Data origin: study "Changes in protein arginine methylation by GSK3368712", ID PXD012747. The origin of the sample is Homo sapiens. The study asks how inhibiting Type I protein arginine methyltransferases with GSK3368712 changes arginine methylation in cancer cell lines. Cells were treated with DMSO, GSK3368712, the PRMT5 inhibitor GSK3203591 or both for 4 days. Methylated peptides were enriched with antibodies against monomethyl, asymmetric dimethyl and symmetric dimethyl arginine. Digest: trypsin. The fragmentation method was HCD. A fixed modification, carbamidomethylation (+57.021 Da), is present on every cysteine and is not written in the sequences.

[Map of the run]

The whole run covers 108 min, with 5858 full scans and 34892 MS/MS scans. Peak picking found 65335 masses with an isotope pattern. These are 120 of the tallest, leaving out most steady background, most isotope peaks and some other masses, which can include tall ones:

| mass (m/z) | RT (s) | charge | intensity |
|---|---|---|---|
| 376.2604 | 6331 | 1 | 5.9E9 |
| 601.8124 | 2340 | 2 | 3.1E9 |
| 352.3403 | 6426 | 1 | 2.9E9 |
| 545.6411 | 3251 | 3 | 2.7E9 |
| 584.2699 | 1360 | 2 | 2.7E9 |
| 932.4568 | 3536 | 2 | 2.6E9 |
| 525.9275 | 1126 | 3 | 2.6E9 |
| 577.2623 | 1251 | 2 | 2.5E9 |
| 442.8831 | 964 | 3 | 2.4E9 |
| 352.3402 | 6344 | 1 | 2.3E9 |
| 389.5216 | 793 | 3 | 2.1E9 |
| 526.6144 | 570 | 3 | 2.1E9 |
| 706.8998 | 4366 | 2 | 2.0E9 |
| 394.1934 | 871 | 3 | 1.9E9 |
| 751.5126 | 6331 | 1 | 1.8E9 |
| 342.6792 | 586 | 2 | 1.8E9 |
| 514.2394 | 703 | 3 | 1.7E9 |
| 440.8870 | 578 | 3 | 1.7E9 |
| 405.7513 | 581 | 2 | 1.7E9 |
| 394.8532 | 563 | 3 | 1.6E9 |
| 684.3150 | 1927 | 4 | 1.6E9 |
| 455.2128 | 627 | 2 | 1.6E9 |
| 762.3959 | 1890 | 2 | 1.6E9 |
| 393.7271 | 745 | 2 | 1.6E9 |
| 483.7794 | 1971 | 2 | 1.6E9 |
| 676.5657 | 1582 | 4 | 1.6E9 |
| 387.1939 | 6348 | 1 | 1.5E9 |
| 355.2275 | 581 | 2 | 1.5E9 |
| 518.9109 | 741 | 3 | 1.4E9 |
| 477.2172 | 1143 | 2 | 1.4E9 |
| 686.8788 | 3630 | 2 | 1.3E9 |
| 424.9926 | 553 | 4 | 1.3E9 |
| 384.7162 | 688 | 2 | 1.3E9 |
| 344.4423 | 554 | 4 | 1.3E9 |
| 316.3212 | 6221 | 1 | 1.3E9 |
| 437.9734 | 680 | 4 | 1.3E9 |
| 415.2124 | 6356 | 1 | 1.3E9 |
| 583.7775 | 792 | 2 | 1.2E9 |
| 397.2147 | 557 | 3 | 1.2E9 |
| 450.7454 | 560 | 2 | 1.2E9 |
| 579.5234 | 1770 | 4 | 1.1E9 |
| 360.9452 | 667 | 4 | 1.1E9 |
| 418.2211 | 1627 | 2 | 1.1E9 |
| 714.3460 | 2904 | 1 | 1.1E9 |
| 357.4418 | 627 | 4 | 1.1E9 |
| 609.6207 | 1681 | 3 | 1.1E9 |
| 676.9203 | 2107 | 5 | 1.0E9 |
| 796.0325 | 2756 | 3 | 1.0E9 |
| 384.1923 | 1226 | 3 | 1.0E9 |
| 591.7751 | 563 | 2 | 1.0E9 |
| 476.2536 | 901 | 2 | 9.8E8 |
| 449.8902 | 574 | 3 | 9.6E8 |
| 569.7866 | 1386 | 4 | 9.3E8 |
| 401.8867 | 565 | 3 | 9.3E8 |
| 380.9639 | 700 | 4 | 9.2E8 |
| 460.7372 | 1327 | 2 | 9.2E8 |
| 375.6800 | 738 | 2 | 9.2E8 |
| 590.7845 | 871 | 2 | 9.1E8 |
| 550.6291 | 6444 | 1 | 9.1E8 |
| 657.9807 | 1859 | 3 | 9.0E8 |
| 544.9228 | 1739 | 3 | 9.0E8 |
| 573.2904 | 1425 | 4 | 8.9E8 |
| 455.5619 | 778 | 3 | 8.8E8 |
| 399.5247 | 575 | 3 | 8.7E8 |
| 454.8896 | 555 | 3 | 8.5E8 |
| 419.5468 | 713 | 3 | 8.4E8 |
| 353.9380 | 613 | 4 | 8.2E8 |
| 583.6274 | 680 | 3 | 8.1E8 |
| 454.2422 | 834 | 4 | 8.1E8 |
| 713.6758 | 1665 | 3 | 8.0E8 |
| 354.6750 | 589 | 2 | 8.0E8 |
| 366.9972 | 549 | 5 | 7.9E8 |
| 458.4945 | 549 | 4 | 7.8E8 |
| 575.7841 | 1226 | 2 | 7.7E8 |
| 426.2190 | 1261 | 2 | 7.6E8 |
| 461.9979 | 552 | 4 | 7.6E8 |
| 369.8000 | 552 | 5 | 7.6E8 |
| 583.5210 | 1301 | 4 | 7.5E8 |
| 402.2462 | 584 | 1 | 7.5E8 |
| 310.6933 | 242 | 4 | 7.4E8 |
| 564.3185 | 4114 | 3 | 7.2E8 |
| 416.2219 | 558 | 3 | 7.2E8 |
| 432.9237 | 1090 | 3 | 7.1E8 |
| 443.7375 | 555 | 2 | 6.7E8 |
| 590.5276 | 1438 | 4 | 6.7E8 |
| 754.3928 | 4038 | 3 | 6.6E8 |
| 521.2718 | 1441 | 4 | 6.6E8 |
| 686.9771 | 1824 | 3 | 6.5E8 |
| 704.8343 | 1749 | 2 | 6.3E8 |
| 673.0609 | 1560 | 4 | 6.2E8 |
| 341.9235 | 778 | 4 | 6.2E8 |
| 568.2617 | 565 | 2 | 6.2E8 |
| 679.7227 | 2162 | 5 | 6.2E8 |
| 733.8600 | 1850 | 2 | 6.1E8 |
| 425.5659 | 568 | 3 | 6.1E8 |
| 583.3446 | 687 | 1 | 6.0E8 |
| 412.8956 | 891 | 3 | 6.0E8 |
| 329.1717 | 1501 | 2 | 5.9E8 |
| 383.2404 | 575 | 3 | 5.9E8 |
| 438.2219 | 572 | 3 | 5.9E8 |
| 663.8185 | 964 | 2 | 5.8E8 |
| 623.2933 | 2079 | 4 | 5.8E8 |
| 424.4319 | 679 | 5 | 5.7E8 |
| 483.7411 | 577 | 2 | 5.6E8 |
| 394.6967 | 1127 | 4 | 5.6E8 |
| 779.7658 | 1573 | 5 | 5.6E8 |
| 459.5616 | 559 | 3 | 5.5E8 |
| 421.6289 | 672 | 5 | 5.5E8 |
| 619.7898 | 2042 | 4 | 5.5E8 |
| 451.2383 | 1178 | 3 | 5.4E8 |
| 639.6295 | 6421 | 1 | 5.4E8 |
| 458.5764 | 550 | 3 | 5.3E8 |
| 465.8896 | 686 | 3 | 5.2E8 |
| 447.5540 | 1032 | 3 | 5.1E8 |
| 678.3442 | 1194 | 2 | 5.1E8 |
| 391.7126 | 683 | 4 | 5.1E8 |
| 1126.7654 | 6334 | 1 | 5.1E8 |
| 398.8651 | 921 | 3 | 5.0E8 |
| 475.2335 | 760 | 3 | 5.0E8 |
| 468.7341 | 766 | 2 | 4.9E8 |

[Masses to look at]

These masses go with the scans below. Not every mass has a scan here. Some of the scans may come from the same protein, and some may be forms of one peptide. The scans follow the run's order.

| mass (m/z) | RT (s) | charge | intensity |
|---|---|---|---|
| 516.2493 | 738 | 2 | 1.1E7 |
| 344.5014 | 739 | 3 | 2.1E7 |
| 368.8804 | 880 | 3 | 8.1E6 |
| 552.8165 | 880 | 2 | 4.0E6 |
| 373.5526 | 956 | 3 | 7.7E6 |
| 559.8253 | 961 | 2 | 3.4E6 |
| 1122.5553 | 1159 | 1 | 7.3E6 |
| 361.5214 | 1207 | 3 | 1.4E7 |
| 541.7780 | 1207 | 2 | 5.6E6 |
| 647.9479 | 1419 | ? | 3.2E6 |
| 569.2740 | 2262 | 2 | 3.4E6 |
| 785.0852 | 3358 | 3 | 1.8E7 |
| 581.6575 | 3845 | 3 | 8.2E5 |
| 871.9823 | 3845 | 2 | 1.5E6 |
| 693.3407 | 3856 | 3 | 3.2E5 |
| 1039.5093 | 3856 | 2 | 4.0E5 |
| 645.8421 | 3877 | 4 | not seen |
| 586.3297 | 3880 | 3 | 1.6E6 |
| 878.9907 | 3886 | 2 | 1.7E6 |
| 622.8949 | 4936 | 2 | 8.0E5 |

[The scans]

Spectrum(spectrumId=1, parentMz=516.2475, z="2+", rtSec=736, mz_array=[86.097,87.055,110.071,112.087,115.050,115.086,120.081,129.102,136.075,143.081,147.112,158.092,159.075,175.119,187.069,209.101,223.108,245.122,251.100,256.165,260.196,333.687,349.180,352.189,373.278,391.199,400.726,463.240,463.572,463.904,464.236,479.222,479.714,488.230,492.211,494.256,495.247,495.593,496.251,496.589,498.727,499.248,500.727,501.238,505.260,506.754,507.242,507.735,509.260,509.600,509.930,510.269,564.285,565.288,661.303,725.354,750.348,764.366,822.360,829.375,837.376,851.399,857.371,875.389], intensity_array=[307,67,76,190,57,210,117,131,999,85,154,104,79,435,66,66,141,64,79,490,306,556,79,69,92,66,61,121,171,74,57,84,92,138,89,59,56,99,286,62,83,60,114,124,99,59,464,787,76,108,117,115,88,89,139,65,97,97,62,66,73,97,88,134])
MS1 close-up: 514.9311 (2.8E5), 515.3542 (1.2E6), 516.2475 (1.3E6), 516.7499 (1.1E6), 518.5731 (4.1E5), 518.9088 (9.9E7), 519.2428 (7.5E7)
Peptide matches:
* YSDR[Methyl]FSSR	0.98
From: Serine/arginine-rich splicing factor 5 (SRSF5, Q13243)
Fragment ions:
175.119  y1 +R
349.180  y3 +SS
496.251  y4 +F
333.687  y5^2+ +R[Methyl]
391.199  y6^2+ +D
251.100  b2 +YS
857.371  b7
158.092  y1-NH3
245.122  y2-NH3
479.222  y4-NH3
764.366  y6-NH3
851.399  y7-NH3
223.108  a2
829.375  a7
507.242  parent-H2O^2+
507.735  parent-NH3^2+
112.087  R-NH3 immonium
120.081  F immonium
136.075  Y immonium

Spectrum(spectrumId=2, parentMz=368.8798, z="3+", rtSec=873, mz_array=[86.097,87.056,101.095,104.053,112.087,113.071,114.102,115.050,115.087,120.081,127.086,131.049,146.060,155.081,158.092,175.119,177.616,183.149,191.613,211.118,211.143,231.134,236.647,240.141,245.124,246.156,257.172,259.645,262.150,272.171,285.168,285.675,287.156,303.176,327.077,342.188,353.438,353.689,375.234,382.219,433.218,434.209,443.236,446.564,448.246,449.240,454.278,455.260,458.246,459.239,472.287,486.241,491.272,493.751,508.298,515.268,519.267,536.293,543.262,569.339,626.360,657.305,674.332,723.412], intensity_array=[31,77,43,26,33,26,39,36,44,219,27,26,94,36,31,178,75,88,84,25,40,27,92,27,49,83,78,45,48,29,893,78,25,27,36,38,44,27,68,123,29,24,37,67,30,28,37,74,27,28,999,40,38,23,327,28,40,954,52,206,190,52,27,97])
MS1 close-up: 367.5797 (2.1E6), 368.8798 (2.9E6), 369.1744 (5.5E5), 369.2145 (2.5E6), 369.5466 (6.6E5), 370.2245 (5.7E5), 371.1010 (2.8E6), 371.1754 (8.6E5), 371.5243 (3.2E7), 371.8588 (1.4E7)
Peptide matches:
* R[Methyl]GGPPGPPISR	0.99
From: Eukaryotic translation initiation factor 4 gamma 1 (EIF4G1, Q04637)
Fragment ions:
175.119  y1 +R
262.150  y2 +S
375.234  y3 +I
472.287  y4 +P
236.647  y4^2+
569.339  y5 +P
626.360  y6 +G
723.412  y7 +P
285.168  b3 +R[Methyl]GG
382.219  b4 +P
191.613  b4^2+
240.141  b5^2+ +P
536.293  b6 +G
158.092  y1-NH3
245.124  y2-NH3
454.278  y4-H2O
455.260  y4-NH3
211.118  b2-NH3
231.134  b5-H2O^2+
519.267  b6-NH3
259.645  b6-H2O^2+
257.172  a3
508.298  a6
87.056  internal GG-CO
115.050  internal GG
127.086  internal GP-CO
155.081  internal GP
183.149  internal PI-CO
211.143  internal PI
86.097  L/I immonium
112.087  R-NH3 immonium

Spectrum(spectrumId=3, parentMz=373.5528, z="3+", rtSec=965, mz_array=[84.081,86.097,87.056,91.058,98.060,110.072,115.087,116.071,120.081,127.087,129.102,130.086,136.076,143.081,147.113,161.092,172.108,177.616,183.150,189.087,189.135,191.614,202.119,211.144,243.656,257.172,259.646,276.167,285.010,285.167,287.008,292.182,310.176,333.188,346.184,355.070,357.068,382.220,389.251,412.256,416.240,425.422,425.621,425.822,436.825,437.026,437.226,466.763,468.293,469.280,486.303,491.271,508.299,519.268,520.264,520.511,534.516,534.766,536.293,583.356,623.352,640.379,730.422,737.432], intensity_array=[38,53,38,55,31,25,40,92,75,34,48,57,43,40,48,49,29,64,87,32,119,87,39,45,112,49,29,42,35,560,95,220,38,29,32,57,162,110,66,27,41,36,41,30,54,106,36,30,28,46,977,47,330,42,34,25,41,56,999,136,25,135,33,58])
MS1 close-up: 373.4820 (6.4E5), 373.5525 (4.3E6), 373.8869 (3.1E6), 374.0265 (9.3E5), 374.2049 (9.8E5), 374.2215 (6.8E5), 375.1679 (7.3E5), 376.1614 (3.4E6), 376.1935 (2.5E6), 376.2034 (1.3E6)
Compared with scan 2, this peptide measures about 14.02 Da heavier. Shared peaks include that scan's b3, b4, b4^2+ and b6. Moved by the same mass, divided by the ion's charge: scan 2's y1 to 189.135, y2 to 276.167, y3 to 389.251, y4 to 486.303, y4^2+ to 243.656.
Peptide matches:
* R[Methyl]GGPPGPPISR[Methyl]	0.85
From: Eukaryotic translation initiation factor 4 gamma 1 (EIF4G1, Q04637)
Fragment ions:
189.135  y1 +R[Methyl]
276.167  y2 +S
389.251  y3 +I
486.303  y4 +P
243.656  y4^2+
583.356  y5 +P
292.182  y5^2+
640.379  y6 +G
737.432  y7 +P
285.167  b3 +R[Methyl]GG
382.220  b4 +P
191.614  b4^2+
536.293  b6 +PG
172.108  y1-NH3
468.293  y4-H2O
469.280  y4-NH3
623.352  y6-NH3
519.268  b6-NH3
259.646  b6-H2O^2+
257.172  a3
508.299  a6
183.150  internal PI-CO
211.144  internal PI
86.097  L/I immonium

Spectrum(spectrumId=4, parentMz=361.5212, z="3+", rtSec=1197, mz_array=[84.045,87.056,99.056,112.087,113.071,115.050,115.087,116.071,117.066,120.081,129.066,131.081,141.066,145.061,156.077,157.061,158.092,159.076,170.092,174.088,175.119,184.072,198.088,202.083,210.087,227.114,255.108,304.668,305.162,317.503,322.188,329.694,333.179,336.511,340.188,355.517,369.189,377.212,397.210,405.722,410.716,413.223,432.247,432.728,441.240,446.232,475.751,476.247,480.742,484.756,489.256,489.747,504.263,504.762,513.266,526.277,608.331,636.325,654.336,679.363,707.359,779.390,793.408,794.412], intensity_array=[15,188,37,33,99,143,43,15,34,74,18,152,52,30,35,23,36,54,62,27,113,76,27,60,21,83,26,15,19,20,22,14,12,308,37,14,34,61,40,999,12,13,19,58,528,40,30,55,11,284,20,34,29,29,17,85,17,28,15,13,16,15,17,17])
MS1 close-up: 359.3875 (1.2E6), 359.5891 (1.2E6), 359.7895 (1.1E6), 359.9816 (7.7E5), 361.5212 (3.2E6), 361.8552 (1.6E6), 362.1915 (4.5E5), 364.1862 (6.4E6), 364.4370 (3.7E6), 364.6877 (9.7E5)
Peptide matches:
* GGSAGGR[Methyl]GFFR	0.99
From: Cold-inducible RNA-binding protein (CIRBP, Q14011)
Fragment ions:
175.119  y1 +R
322.188  y2 +F
526.277  y4 +GF
377.212  y6^2+ +GR[Methyl]
405.722  y7^2+ +G
441.240  y8^2+ +A
484.756  y9^2+ +S
513.266  y10^2+ +G
115.050  b2 +GG
202.083  b3 +S
158.092  y1-NH3
305.162  y2-NH3
679.363  y5-NH3
340.188  y5-NH3^2+
793.408  y7-NH3
397.210  y7-NH3^2+
432.728  y8-NH3^2+
475.751  y9-H2O^2+
476.247  y9-NH3^2+
504.263  y10-H2O^2+
184.072  b3-H2O
255.108  b4-H2O
87.056  a2
174.088  a3
355.517  parent-H2O^3+
117.066  internal GS-CO
129.066  internal AG
131.081  internal SA-CO
141.066  internal SA-H2O
145.061  internal GS
159.076  internal SA
112.087  R-NH3 immonium
120.081  F immonium
504.762  y10-H2O^2+ 13C
794.412  y7-NH3 13C

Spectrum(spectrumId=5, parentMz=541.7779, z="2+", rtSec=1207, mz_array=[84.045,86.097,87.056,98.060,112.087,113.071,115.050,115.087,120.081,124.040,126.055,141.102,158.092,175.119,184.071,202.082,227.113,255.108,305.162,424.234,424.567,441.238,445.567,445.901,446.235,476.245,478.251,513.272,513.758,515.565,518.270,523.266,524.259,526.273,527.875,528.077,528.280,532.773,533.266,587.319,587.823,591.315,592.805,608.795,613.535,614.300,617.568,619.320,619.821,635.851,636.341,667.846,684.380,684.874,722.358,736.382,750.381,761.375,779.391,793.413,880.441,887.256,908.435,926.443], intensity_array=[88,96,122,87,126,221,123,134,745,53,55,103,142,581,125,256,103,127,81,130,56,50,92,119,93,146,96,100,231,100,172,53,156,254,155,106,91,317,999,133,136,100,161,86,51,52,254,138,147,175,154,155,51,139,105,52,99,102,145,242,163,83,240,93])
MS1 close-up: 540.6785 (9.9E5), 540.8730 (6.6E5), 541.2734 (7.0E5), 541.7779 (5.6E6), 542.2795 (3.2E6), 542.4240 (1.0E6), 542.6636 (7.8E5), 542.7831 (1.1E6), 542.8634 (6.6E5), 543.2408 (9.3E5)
The same neutral mass as scan 4, at another charge and at about the same time. Recurring here: scan 4's b2, b3, y1, y4, y8^2+ and y10^2+.
Peptide matches:
* GGSAGGR[Methyl]GFFR	0.99
From: Cold-inducible RNA-binding protein (CIRBP, Q14011)
Fragment ions:
175.119  y1 +R
526.273  y4 +GFF
441.238  y8^2+
513.272  y10^2+ +GS
115.050  b2 +GG
202.082  b3 +S
614.300  b8
761.375  b9 +F
908.435  b10 +F
158.092  y1-NH3
305.162  y2-NH3
736.382  y6-NH3
793.413  y7-NH3
476.245  y9-NH3^2+
184.071  b3-H2O
255.108  b4-H2O
87.056  a2
880.441  a10
532.773  parent-H2O^2+
533.266  parent-NH3^2+
112.087  R-NH3 immonium
120.081  F immonium

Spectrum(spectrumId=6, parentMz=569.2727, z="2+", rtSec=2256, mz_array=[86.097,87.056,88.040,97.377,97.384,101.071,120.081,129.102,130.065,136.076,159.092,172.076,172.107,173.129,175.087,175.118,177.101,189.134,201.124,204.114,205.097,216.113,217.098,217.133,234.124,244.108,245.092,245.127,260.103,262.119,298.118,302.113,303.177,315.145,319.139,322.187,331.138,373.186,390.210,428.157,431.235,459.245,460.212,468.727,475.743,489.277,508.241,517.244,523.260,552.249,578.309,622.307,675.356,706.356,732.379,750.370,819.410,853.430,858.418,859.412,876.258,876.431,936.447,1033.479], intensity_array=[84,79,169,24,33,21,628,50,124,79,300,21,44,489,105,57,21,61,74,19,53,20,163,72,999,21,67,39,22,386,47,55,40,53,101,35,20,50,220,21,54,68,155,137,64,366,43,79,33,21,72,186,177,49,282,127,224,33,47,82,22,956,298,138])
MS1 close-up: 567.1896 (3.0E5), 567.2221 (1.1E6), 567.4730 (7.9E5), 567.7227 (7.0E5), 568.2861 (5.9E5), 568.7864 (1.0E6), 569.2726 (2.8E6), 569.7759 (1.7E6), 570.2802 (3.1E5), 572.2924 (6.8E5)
Peptide matches:
* NFGSGWVSNR[Methyl]	0.99
From: Protein SCAF11 (SCAF11, Q99590)
Fragment ions:
189.134  y1 +R[Methyl]
303.177  y2 +N
390.210  y3 +S
489.277  y4 +V
675.356  y5 +W
732.379  y6 +G
819.410  y7 +S
876.431  y8 +G
262.119  b2 +NF
319.139  b3 +G
172.107  y1-NH3
373.186  y3-NH3
858.418  y8-H2O
859.412  y8-NH3
244.108  b2-H2O
245.092  b2-NH3
302.113  b3-NH3
87.056  a1
234.124  a2
177.101  internal FG-CO
205.097  internal FG
331.138  internal SGW
120.081  F immonium
159.092  W immonium

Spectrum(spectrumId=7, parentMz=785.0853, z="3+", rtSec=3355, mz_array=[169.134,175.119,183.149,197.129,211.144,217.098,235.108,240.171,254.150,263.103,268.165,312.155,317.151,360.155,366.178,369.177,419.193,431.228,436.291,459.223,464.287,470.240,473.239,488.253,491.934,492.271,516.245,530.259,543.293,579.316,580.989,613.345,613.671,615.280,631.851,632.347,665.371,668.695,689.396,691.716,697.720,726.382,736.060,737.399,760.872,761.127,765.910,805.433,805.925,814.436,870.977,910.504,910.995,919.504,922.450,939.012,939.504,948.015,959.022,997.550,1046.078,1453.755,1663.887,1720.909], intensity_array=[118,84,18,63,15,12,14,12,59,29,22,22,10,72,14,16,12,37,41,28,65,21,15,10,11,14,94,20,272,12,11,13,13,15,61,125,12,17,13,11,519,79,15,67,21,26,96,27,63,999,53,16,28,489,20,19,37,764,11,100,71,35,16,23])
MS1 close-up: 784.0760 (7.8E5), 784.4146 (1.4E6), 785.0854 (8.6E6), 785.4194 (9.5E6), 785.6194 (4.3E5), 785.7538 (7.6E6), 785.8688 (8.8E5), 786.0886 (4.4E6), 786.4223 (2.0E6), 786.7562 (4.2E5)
Peptide matches:
* FDPVGPLPGPNPILPGR[Methyl]GGPNDR	0.99
From: F-box only protein 7 (FBXO7, Q9Y3I1)
Fragment ions:
175.119  y1 +R
615.280  y6
470.240  y9^2+ +PGR[Methyl]
631.851  y12^2+ +PIL
737.399  y14^2+ +PN
765.910  y15^2+ +G
814.436  y16^2+ +P
870.977  y17^2+ +L
919.504  y18^2+ +P
948.015  y19^2+ +G
997.550  y20^2+ +V
665.371  y20^3+
1046.078  y21^2+ +P
697.720  y21^3+
736.060  y22^3+ +D
263.103  b2 +FD
360.155  b3 +P
459.223  b4 +V
516.245  b5 +G
726.382  b7 +PL
922.450  y9-NH3
805.925  y16-NH3^2+
910.504  y18-H2O^2+
910.995  y18-NH3^2+
939.012  y19-H2O^2+
939.504  y19-NH3^2+
235.108  a2
431.228  a4
488.253  a5
169.134  internal PV-CO
183.149  internal PL-CO
197.129  internal PV
211.144  internal PL
254.150  internal PVG
268.165  internal GPL
312.155  internal DPV
366.178  internal PGPN
369.177  internal DPVG
464.287  internal PVGPL

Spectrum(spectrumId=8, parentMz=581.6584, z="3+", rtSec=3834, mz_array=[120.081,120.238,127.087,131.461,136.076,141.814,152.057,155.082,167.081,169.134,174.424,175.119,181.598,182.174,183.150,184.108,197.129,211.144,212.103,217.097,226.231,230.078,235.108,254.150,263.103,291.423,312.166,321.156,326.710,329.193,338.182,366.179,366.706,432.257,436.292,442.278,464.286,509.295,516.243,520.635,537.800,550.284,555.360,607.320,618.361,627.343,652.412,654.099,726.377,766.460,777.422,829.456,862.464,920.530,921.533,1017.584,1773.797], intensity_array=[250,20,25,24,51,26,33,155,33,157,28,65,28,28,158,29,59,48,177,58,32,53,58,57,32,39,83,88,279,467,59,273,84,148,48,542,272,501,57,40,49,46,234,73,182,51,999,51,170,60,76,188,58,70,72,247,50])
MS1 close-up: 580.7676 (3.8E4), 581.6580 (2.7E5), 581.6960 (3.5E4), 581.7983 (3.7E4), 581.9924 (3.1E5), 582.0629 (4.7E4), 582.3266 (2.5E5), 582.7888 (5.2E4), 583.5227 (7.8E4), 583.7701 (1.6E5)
Against scan 7, the neutral mass is about 610.28 Da lighter. Recurring here: scan 7's b2, b5, b7 and y1. Shifted by that mass, divided by the ion's charge: scan 7's y12^2+ to 326.710 (y6^2+ here), y14^2+ to 432.257 (y8^2+ here), y16^2+ to 509.295 (y10^2+ here).
Peptide matches:
* FDPVGPLPGPNPILPGR	0.99
From: F-box only protein 7 (FBXO7, Q9Y3I1)
Fragment ions:
175.119  y1 +R
329.193  y3 +PG
442.278  y4 +L
555.360  y5 +I
652.412  y6 +P
326.710  y6^2+
766.460  y7 +N
432.257  y8^2+ +P
920.530  y9 +G
1017.584  y10 +P
509.295  y10^2+
263.103  b2 +FD
516.243  b5 +PVG
726.377  b7 +PL
312.166  y3-NH3
235.108  a2
127.087  internal GP-CO
155.082  internal GP
169.134  internal PV-CO
183.150  internal PL-CO
184.108  internal PN-CO
197.129  internal PV
211.144  internal PL
212.103  internal PN
254.150  internal PVG
366.179  internal PGPN
464.286  internal PVGPL
120.081  F immonium
921.533  y9 13C

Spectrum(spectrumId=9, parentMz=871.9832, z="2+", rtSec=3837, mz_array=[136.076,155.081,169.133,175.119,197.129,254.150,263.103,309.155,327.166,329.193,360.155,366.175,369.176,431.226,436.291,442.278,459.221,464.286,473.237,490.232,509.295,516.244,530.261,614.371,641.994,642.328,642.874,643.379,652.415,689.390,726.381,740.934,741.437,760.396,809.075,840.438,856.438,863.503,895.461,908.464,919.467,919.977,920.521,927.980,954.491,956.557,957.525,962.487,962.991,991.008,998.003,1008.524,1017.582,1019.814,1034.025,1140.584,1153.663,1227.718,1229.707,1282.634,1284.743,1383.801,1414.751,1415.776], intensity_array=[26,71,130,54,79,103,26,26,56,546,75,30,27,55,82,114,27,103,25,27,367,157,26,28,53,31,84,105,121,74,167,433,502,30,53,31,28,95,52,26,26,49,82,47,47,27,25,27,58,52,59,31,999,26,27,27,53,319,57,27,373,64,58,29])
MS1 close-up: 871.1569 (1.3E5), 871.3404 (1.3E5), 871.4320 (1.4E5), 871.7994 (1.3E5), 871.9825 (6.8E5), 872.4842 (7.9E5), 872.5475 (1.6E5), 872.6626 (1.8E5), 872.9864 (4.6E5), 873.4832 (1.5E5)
The same neutral mass as scan 8, at another charge and at about the same time. Shared peaks include scan 8's b7, y1, y3, y4, y6, y9, y10 and y10^2+.
Peptide matches:
* FDPVGPLPGPNPILPGR	0.99
From: F-box only protein 7 (FBXO7, Q9Y3I1)
Fragment ions:
175.119  y1 +R
329.193  y3 +PG
442.278  y4 +L
652.415  y6 +PI
863.503  y8 +PN
920.521  y9 +G
1017.582  y10 +P
509.295  y10^2+
1227.718  y12 +PL
614.371  y12^2+
1284.743  y13 +G
642.874  y13^2+
1383.801  y14 +V
740.934  y15^2+ +P
263.103  b2 +FD
360.155  b3 +P
459.221  b4 +V
516.244  b5 +G
726.381  b7 +PL
1414.751  b14
431.226  a4
155.081  internal GP
169.133  internal PV-CO
197.129  internal PV
254.150  internal PVG
309.155  internal PNP
366.175  internal PGPN
369.176  internal DPVG
464.286  internal PVGPL
643.379  y13^2+ 13C
741.437  y15^2+ 13C

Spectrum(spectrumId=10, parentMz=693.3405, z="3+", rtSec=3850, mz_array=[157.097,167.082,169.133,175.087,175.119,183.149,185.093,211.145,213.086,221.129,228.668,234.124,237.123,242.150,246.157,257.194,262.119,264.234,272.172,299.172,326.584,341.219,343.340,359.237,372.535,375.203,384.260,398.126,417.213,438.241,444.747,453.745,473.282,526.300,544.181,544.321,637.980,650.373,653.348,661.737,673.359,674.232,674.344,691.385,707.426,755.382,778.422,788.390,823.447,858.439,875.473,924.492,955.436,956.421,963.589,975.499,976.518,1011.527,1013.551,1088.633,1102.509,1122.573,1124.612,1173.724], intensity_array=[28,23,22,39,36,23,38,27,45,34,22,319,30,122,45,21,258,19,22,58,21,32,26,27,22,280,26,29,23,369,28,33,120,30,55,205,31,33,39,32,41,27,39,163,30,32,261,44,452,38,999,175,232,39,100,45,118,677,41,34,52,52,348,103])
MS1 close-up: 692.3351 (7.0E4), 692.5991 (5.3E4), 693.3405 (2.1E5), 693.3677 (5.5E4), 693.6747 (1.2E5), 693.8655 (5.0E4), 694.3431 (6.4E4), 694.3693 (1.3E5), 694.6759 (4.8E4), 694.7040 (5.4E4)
Peptide matches:
* LQGINCGPDFTPSFANLGR[Methyl]	0.99
From: Eukaryotic translation initiation factor 4 gamma 1 (EIF4G1, Q04637)
Fragment ions:
246.157  y2 +GR[Methyl]
359.237  y3 +L
473.282  y4 +N
544.321  y5 +A
691.385  y6 +F
778.422  y7 +S
875.473  y8 +P
438.241  y8^2+
976.518  y9 +T
242.150  b2 +LQ
299.172  b3 +G
526.300  b5 +IN
955.436  b9
1102.509  b10 +F
858.439  y8-NH3
157.097  internal PS-CO
167.082  internal PS-H2O
185.093  internal PS
213.086  internal PD

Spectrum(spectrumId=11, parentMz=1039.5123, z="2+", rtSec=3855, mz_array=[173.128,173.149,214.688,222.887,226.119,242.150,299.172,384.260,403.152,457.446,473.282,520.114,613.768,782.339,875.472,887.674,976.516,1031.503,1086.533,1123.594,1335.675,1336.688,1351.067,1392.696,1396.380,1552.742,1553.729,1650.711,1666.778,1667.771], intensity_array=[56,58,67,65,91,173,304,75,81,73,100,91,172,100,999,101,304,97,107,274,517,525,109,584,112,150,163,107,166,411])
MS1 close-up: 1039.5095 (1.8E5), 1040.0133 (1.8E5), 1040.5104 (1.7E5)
Same neutral mass as scan 10, at another charge and at about the same time. Recurring here: scan 10's b2, b3, y4, y8 and y9.
Peptide matches:
* LQGINCGPDFTPSFANLGR[Methyl]	0.99
From: Eukaryotic translation initiation factor 4 gamma 1 (EIF4G1, Q04637)
Fragment ions:
473.282  y4
875.472  y8
976.516  y9 +T
1123.594  y10 +F
1335.675  y12 +PD
1392.696  y13 +G
1552.742  y14 +C
1666.778  y15 +N
242.150  b2 +LQ
299.172  b3 +G
1336.688  y12 13C

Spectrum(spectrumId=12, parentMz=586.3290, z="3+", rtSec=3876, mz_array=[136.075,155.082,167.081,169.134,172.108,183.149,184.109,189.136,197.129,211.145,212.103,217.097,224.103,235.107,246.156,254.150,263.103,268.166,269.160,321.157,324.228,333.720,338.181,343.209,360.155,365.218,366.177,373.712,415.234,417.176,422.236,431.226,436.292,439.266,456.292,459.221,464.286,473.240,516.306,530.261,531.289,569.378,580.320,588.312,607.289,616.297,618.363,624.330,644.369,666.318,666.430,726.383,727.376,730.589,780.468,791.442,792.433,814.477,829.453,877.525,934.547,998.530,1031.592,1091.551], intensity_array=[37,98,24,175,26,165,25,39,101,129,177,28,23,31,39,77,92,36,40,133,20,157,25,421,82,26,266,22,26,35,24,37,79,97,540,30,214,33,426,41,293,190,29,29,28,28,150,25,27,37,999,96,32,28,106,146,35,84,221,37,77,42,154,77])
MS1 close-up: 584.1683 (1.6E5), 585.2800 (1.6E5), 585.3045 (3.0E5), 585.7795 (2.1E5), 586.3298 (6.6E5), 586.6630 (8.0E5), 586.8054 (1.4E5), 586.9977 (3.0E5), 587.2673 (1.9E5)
Compared with scan 8, this peptide measures about 14.01 Da heavier. Recurring here: that scan's b2 and b7. Shifted by that mass: that scan's y1 to 189.136, y3 to 343.209, y4 to 456.292, y5 to 569.378, y6 to 666.430.
Peptide matches:
* FDPVGPLPGPNPILPGR[Methyl]	0.99
From: F-box only protein 7 (FBXO7, Q9Y3I1)
Fragment ions:
189.136  y1 +R[Methyl]
246.156  y2 +G
343.209  y3 +P
172.108  y3^2+
456.292  y4 +L
569.378  y5 +I
666.430  y6 +P
333.720  y6^2+
780.468  y7 +N
877.525  y8 +P
439.266  y8^2+
934.547  y9 +G
1031.592  y10 +P
516.306  y10^2+
263.103  b2 +FD
360.155  b3 +P
459.221  b4 +V
726.383  b7 +GPL
1091.551  b11
235.107  a2
431.226  a4
155.082  internal GP
169.134  internal PV-CO
183.149  internal PL-CO
184.109  internal PN-CO
197.129  internal PV
211.145  internal PL
212.103  internal PN
254.150  internal PVG
268.166  internal GPL
324.228  internal PIL
365.218  internal GPLP
366.177  internal PGPN
422.236  internal PNPI
464.286  internal PVGPL

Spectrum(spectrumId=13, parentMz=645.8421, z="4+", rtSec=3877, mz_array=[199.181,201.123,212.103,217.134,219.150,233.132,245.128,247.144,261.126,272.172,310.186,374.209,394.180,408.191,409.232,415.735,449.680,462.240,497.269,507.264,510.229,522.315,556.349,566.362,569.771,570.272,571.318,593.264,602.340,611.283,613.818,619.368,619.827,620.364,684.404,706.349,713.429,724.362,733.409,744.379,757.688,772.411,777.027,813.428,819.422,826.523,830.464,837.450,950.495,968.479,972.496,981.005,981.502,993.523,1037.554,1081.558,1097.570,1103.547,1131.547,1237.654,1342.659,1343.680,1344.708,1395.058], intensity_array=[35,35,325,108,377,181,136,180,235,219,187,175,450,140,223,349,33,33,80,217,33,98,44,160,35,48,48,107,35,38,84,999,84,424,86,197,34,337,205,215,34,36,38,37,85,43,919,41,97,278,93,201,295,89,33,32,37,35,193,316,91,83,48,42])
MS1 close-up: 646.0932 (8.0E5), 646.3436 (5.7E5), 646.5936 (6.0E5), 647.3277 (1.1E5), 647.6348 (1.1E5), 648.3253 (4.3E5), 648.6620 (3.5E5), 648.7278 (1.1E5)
Peptide matches:
* FVM[Oxidation]LLPSSTHTIPFYPNPLHPR	0.99
From: F-box only protein 7 (FBXO7, Q9Y3I1)
Fragment ions:
272.172  y2 +PR
409.232  y3 +H
522.315  y4 +L
619.368  y5 +P
310.186  y5^2+
733.409  y6 +N
830.464  y7 +P
415.735  y7^2+
993.523  y8 +Y
497.269  y8^2+
1237.654  y10 +PF
981.005  y17^2+
1037.554  y18^2+ +L
247.144  b2 +FV
394.180  b3 +M[Oxidation]
507.264  b4 +L
981.502  b17^2+
813.428  y7-NH3
556.349  b5-CH4SO
602.340  b5-H2O
972.496  b17-H2O^2+
219.150  a2
212.103  internal PN
217.134  internal PF-CO
233.132  internal M[Oxidation]L-CO
245.128  internal PF
261.126  internal M[Oxidation]L
374.209  internal M[Oxidation]LL
408.191  internal PFY
510.229  internal PSSTH
611.283  internal PSSTHT

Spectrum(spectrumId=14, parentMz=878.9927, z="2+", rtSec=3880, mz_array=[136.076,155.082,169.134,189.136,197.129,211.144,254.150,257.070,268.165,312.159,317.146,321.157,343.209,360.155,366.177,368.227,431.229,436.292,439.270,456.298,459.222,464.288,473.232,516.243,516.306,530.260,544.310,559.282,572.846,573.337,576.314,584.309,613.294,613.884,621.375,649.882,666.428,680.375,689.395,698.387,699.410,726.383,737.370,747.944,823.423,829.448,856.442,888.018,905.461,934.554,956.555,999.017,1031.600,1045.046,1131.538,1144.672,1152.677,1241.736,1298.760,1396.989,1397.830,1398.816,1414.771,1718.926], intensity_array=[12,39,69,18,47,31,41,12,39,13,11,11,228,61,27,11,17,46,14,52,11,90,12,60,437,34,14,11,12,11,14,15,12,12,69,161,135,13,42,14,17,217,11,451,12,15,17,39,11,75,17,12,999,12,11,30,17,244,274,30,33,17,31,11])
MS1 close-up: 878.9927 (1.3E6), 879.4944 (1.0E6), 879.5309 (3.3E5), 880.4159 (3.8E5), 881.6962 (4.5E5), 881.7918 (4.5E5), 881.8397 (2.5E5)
Same neutral mass as scan 12, in a different charge state and at about the same time. Shared peaks include scan 12's y1, y3, y4, y6, y8^2+, y9, y10 and y10^2+.
Peptide matches:
* FDPVGPLPGPNPILPGR[Methyl]	0.99
From: F-box only protein 7 (FBXO7, Q9Y3I1)
Fragment ions:
189.136  y1 +R[Methyl]
343.209  y3 +PG
456.298  y4 +L
666.428  y6 +PI
439.270  y8^2+ +PN
934.554  y9 +G
1031.600  y10 +P
516.306  y10^2+
1144.672  y11 +L
572.846  y11^2+
1241.736  y12 +P
621.375  y12^2+
1298.760  y13 +G
649.882  y13^2+
1397.830  y14 +V
699.410  y14^2+
747.944  y15^2+ +P
360.155  b3 +FDP
459.222  b4 +V
516.243  b5 +G
613.294  b6 +P
726.383  b7 +L
823.423  b8 +P
1414.771  b14
431.229  a4
698.387  a7
155.082  internal GP
169.134  internal PV-CO
197.129  internal PV
211.144  internal PL
254.150  internal PVG
268.165  internal GPL
366.177  internal PGPN
464.288  internal PVGPL
576.314  internal PLPGPN

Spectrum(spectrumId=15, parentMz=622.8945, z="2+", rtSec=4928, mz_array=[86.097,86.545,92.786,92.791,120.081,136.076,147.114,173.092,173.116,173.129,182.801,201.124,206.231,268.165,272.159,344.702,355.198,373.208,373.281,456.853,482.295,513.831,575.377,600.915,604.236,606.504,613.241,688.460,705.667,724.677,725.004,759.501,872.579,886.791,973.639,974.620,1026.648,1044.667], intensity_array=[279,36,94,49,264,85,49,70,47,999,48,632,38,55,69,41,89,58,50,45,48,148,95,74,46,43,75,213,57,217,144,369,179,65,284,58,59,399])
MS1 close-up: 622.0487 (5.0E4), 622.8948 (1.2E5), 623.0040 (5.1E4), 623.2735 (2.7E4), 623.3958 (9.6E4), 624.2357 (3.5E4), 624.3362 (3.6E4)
Peptide matches:
* SIATLAITTLLK	0.99
From: Coatomer subunit gamma-2 (COPG2, Q9UBF2) (or a close relative)
Fragment ions:
147.114  y1 +K
373.281  y3 +LL
575.377  y5 +TT
688.460  y6 +I
759.501  y7 +A
872.579  y8 +L
973.639  y9 +T
1044.667  y10 +A
201.124  b2 +SI
272.159  b3 +A
373.208  b4 +T
1026.648  y10-H2O
513.831  y10-H2O^2+
355.198  b4-H2O
173.129  a2
173.092  internal AT
86.097  L/I immonium

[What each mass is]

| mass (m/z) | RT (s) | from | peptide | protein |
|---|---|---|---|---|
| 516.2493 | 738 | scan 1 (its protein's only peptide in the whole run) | YSDR[Methyl]FSSR | SRSF5 (rests on one peptide) |
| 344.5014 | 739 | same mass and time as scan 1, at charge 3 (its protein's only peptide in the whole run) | YSDR[Methyl]FSSR | SRSF5 (rests on one peptide) |
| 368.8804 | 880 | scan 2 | R[Methyl]GGPPGPPISR | EIF4G1 |
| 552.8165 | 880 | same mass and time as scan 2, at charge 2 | R[Methyl]GGPPGPPISR | EIF4G1 |
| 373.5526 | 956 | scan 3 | R[Methyl]GGPPGPPISR[Methyl] | EIF4G1 |
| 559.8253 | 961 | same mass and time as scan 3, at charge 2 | R[Methyl]GGPPGPPISR[Methyl] | EIF4G1 |
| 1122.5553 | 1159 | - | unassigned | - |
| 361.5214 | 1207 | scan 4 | GGSAGGR[Methyl]GFFR | CIRBP |
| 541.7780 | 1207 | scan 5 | GGSAGGR[Methyl]GFFR | CIRBP |
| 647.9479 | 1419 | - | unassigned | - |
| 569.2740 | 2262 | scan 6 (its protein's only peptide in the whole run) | NFGSGWVSNR[Methyl] | SCAF11 (rests on one peptide) |
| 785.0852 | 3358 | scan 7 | FDPVGPLPGPNPILPGR[Methyl]GGPNDR | FBXO7 |
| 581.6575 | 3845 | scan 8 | FDPVGPLPGPNPILPGR | FBXO7 |
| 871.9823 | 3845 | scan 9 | FDPVGPLPGPNPILPGR | FBXO7 |
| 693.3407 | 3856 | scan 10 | LQGINCGPDFTPSFANLGR[Methyl] | EIF4G1 |
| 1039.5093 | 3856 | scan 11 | LQGINCGPDFTPSFANLGR[Methyl] | EIF4G1 |
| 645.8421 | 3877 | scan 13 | FVM[Oxidation]LLPSSTHTIPFYPNPLHPR | FBXO7 |
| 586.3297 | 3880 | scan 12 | FDPVGPLPGPNPILPGR[Methyl] | FBXO7 |
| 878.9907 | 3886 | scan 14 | FDPVGPLPGPNPILPGR[Methyl] | FBXO7 |
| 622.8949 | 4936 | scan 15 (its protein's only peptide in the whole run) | SIATLAITTLLK | COPG2 (or a close relative) (rests on one peptide) |

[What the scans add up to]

- Scans 2, 3, 10 and 11: 2 peptides of Eukaryotic translation initiation factor 4 gamma 1 (EIF4G1, Q04637). These scans cover residues 657-675 and 1032-1042 of its 1599 residues.
- Scans 7, 8, 9, 12, 13 and 14: 3 peptides of F-box only protein 7 (FBXO7, Q9Y3I1). These scans cover residues 411-432 and 482-504 of its 522 residues.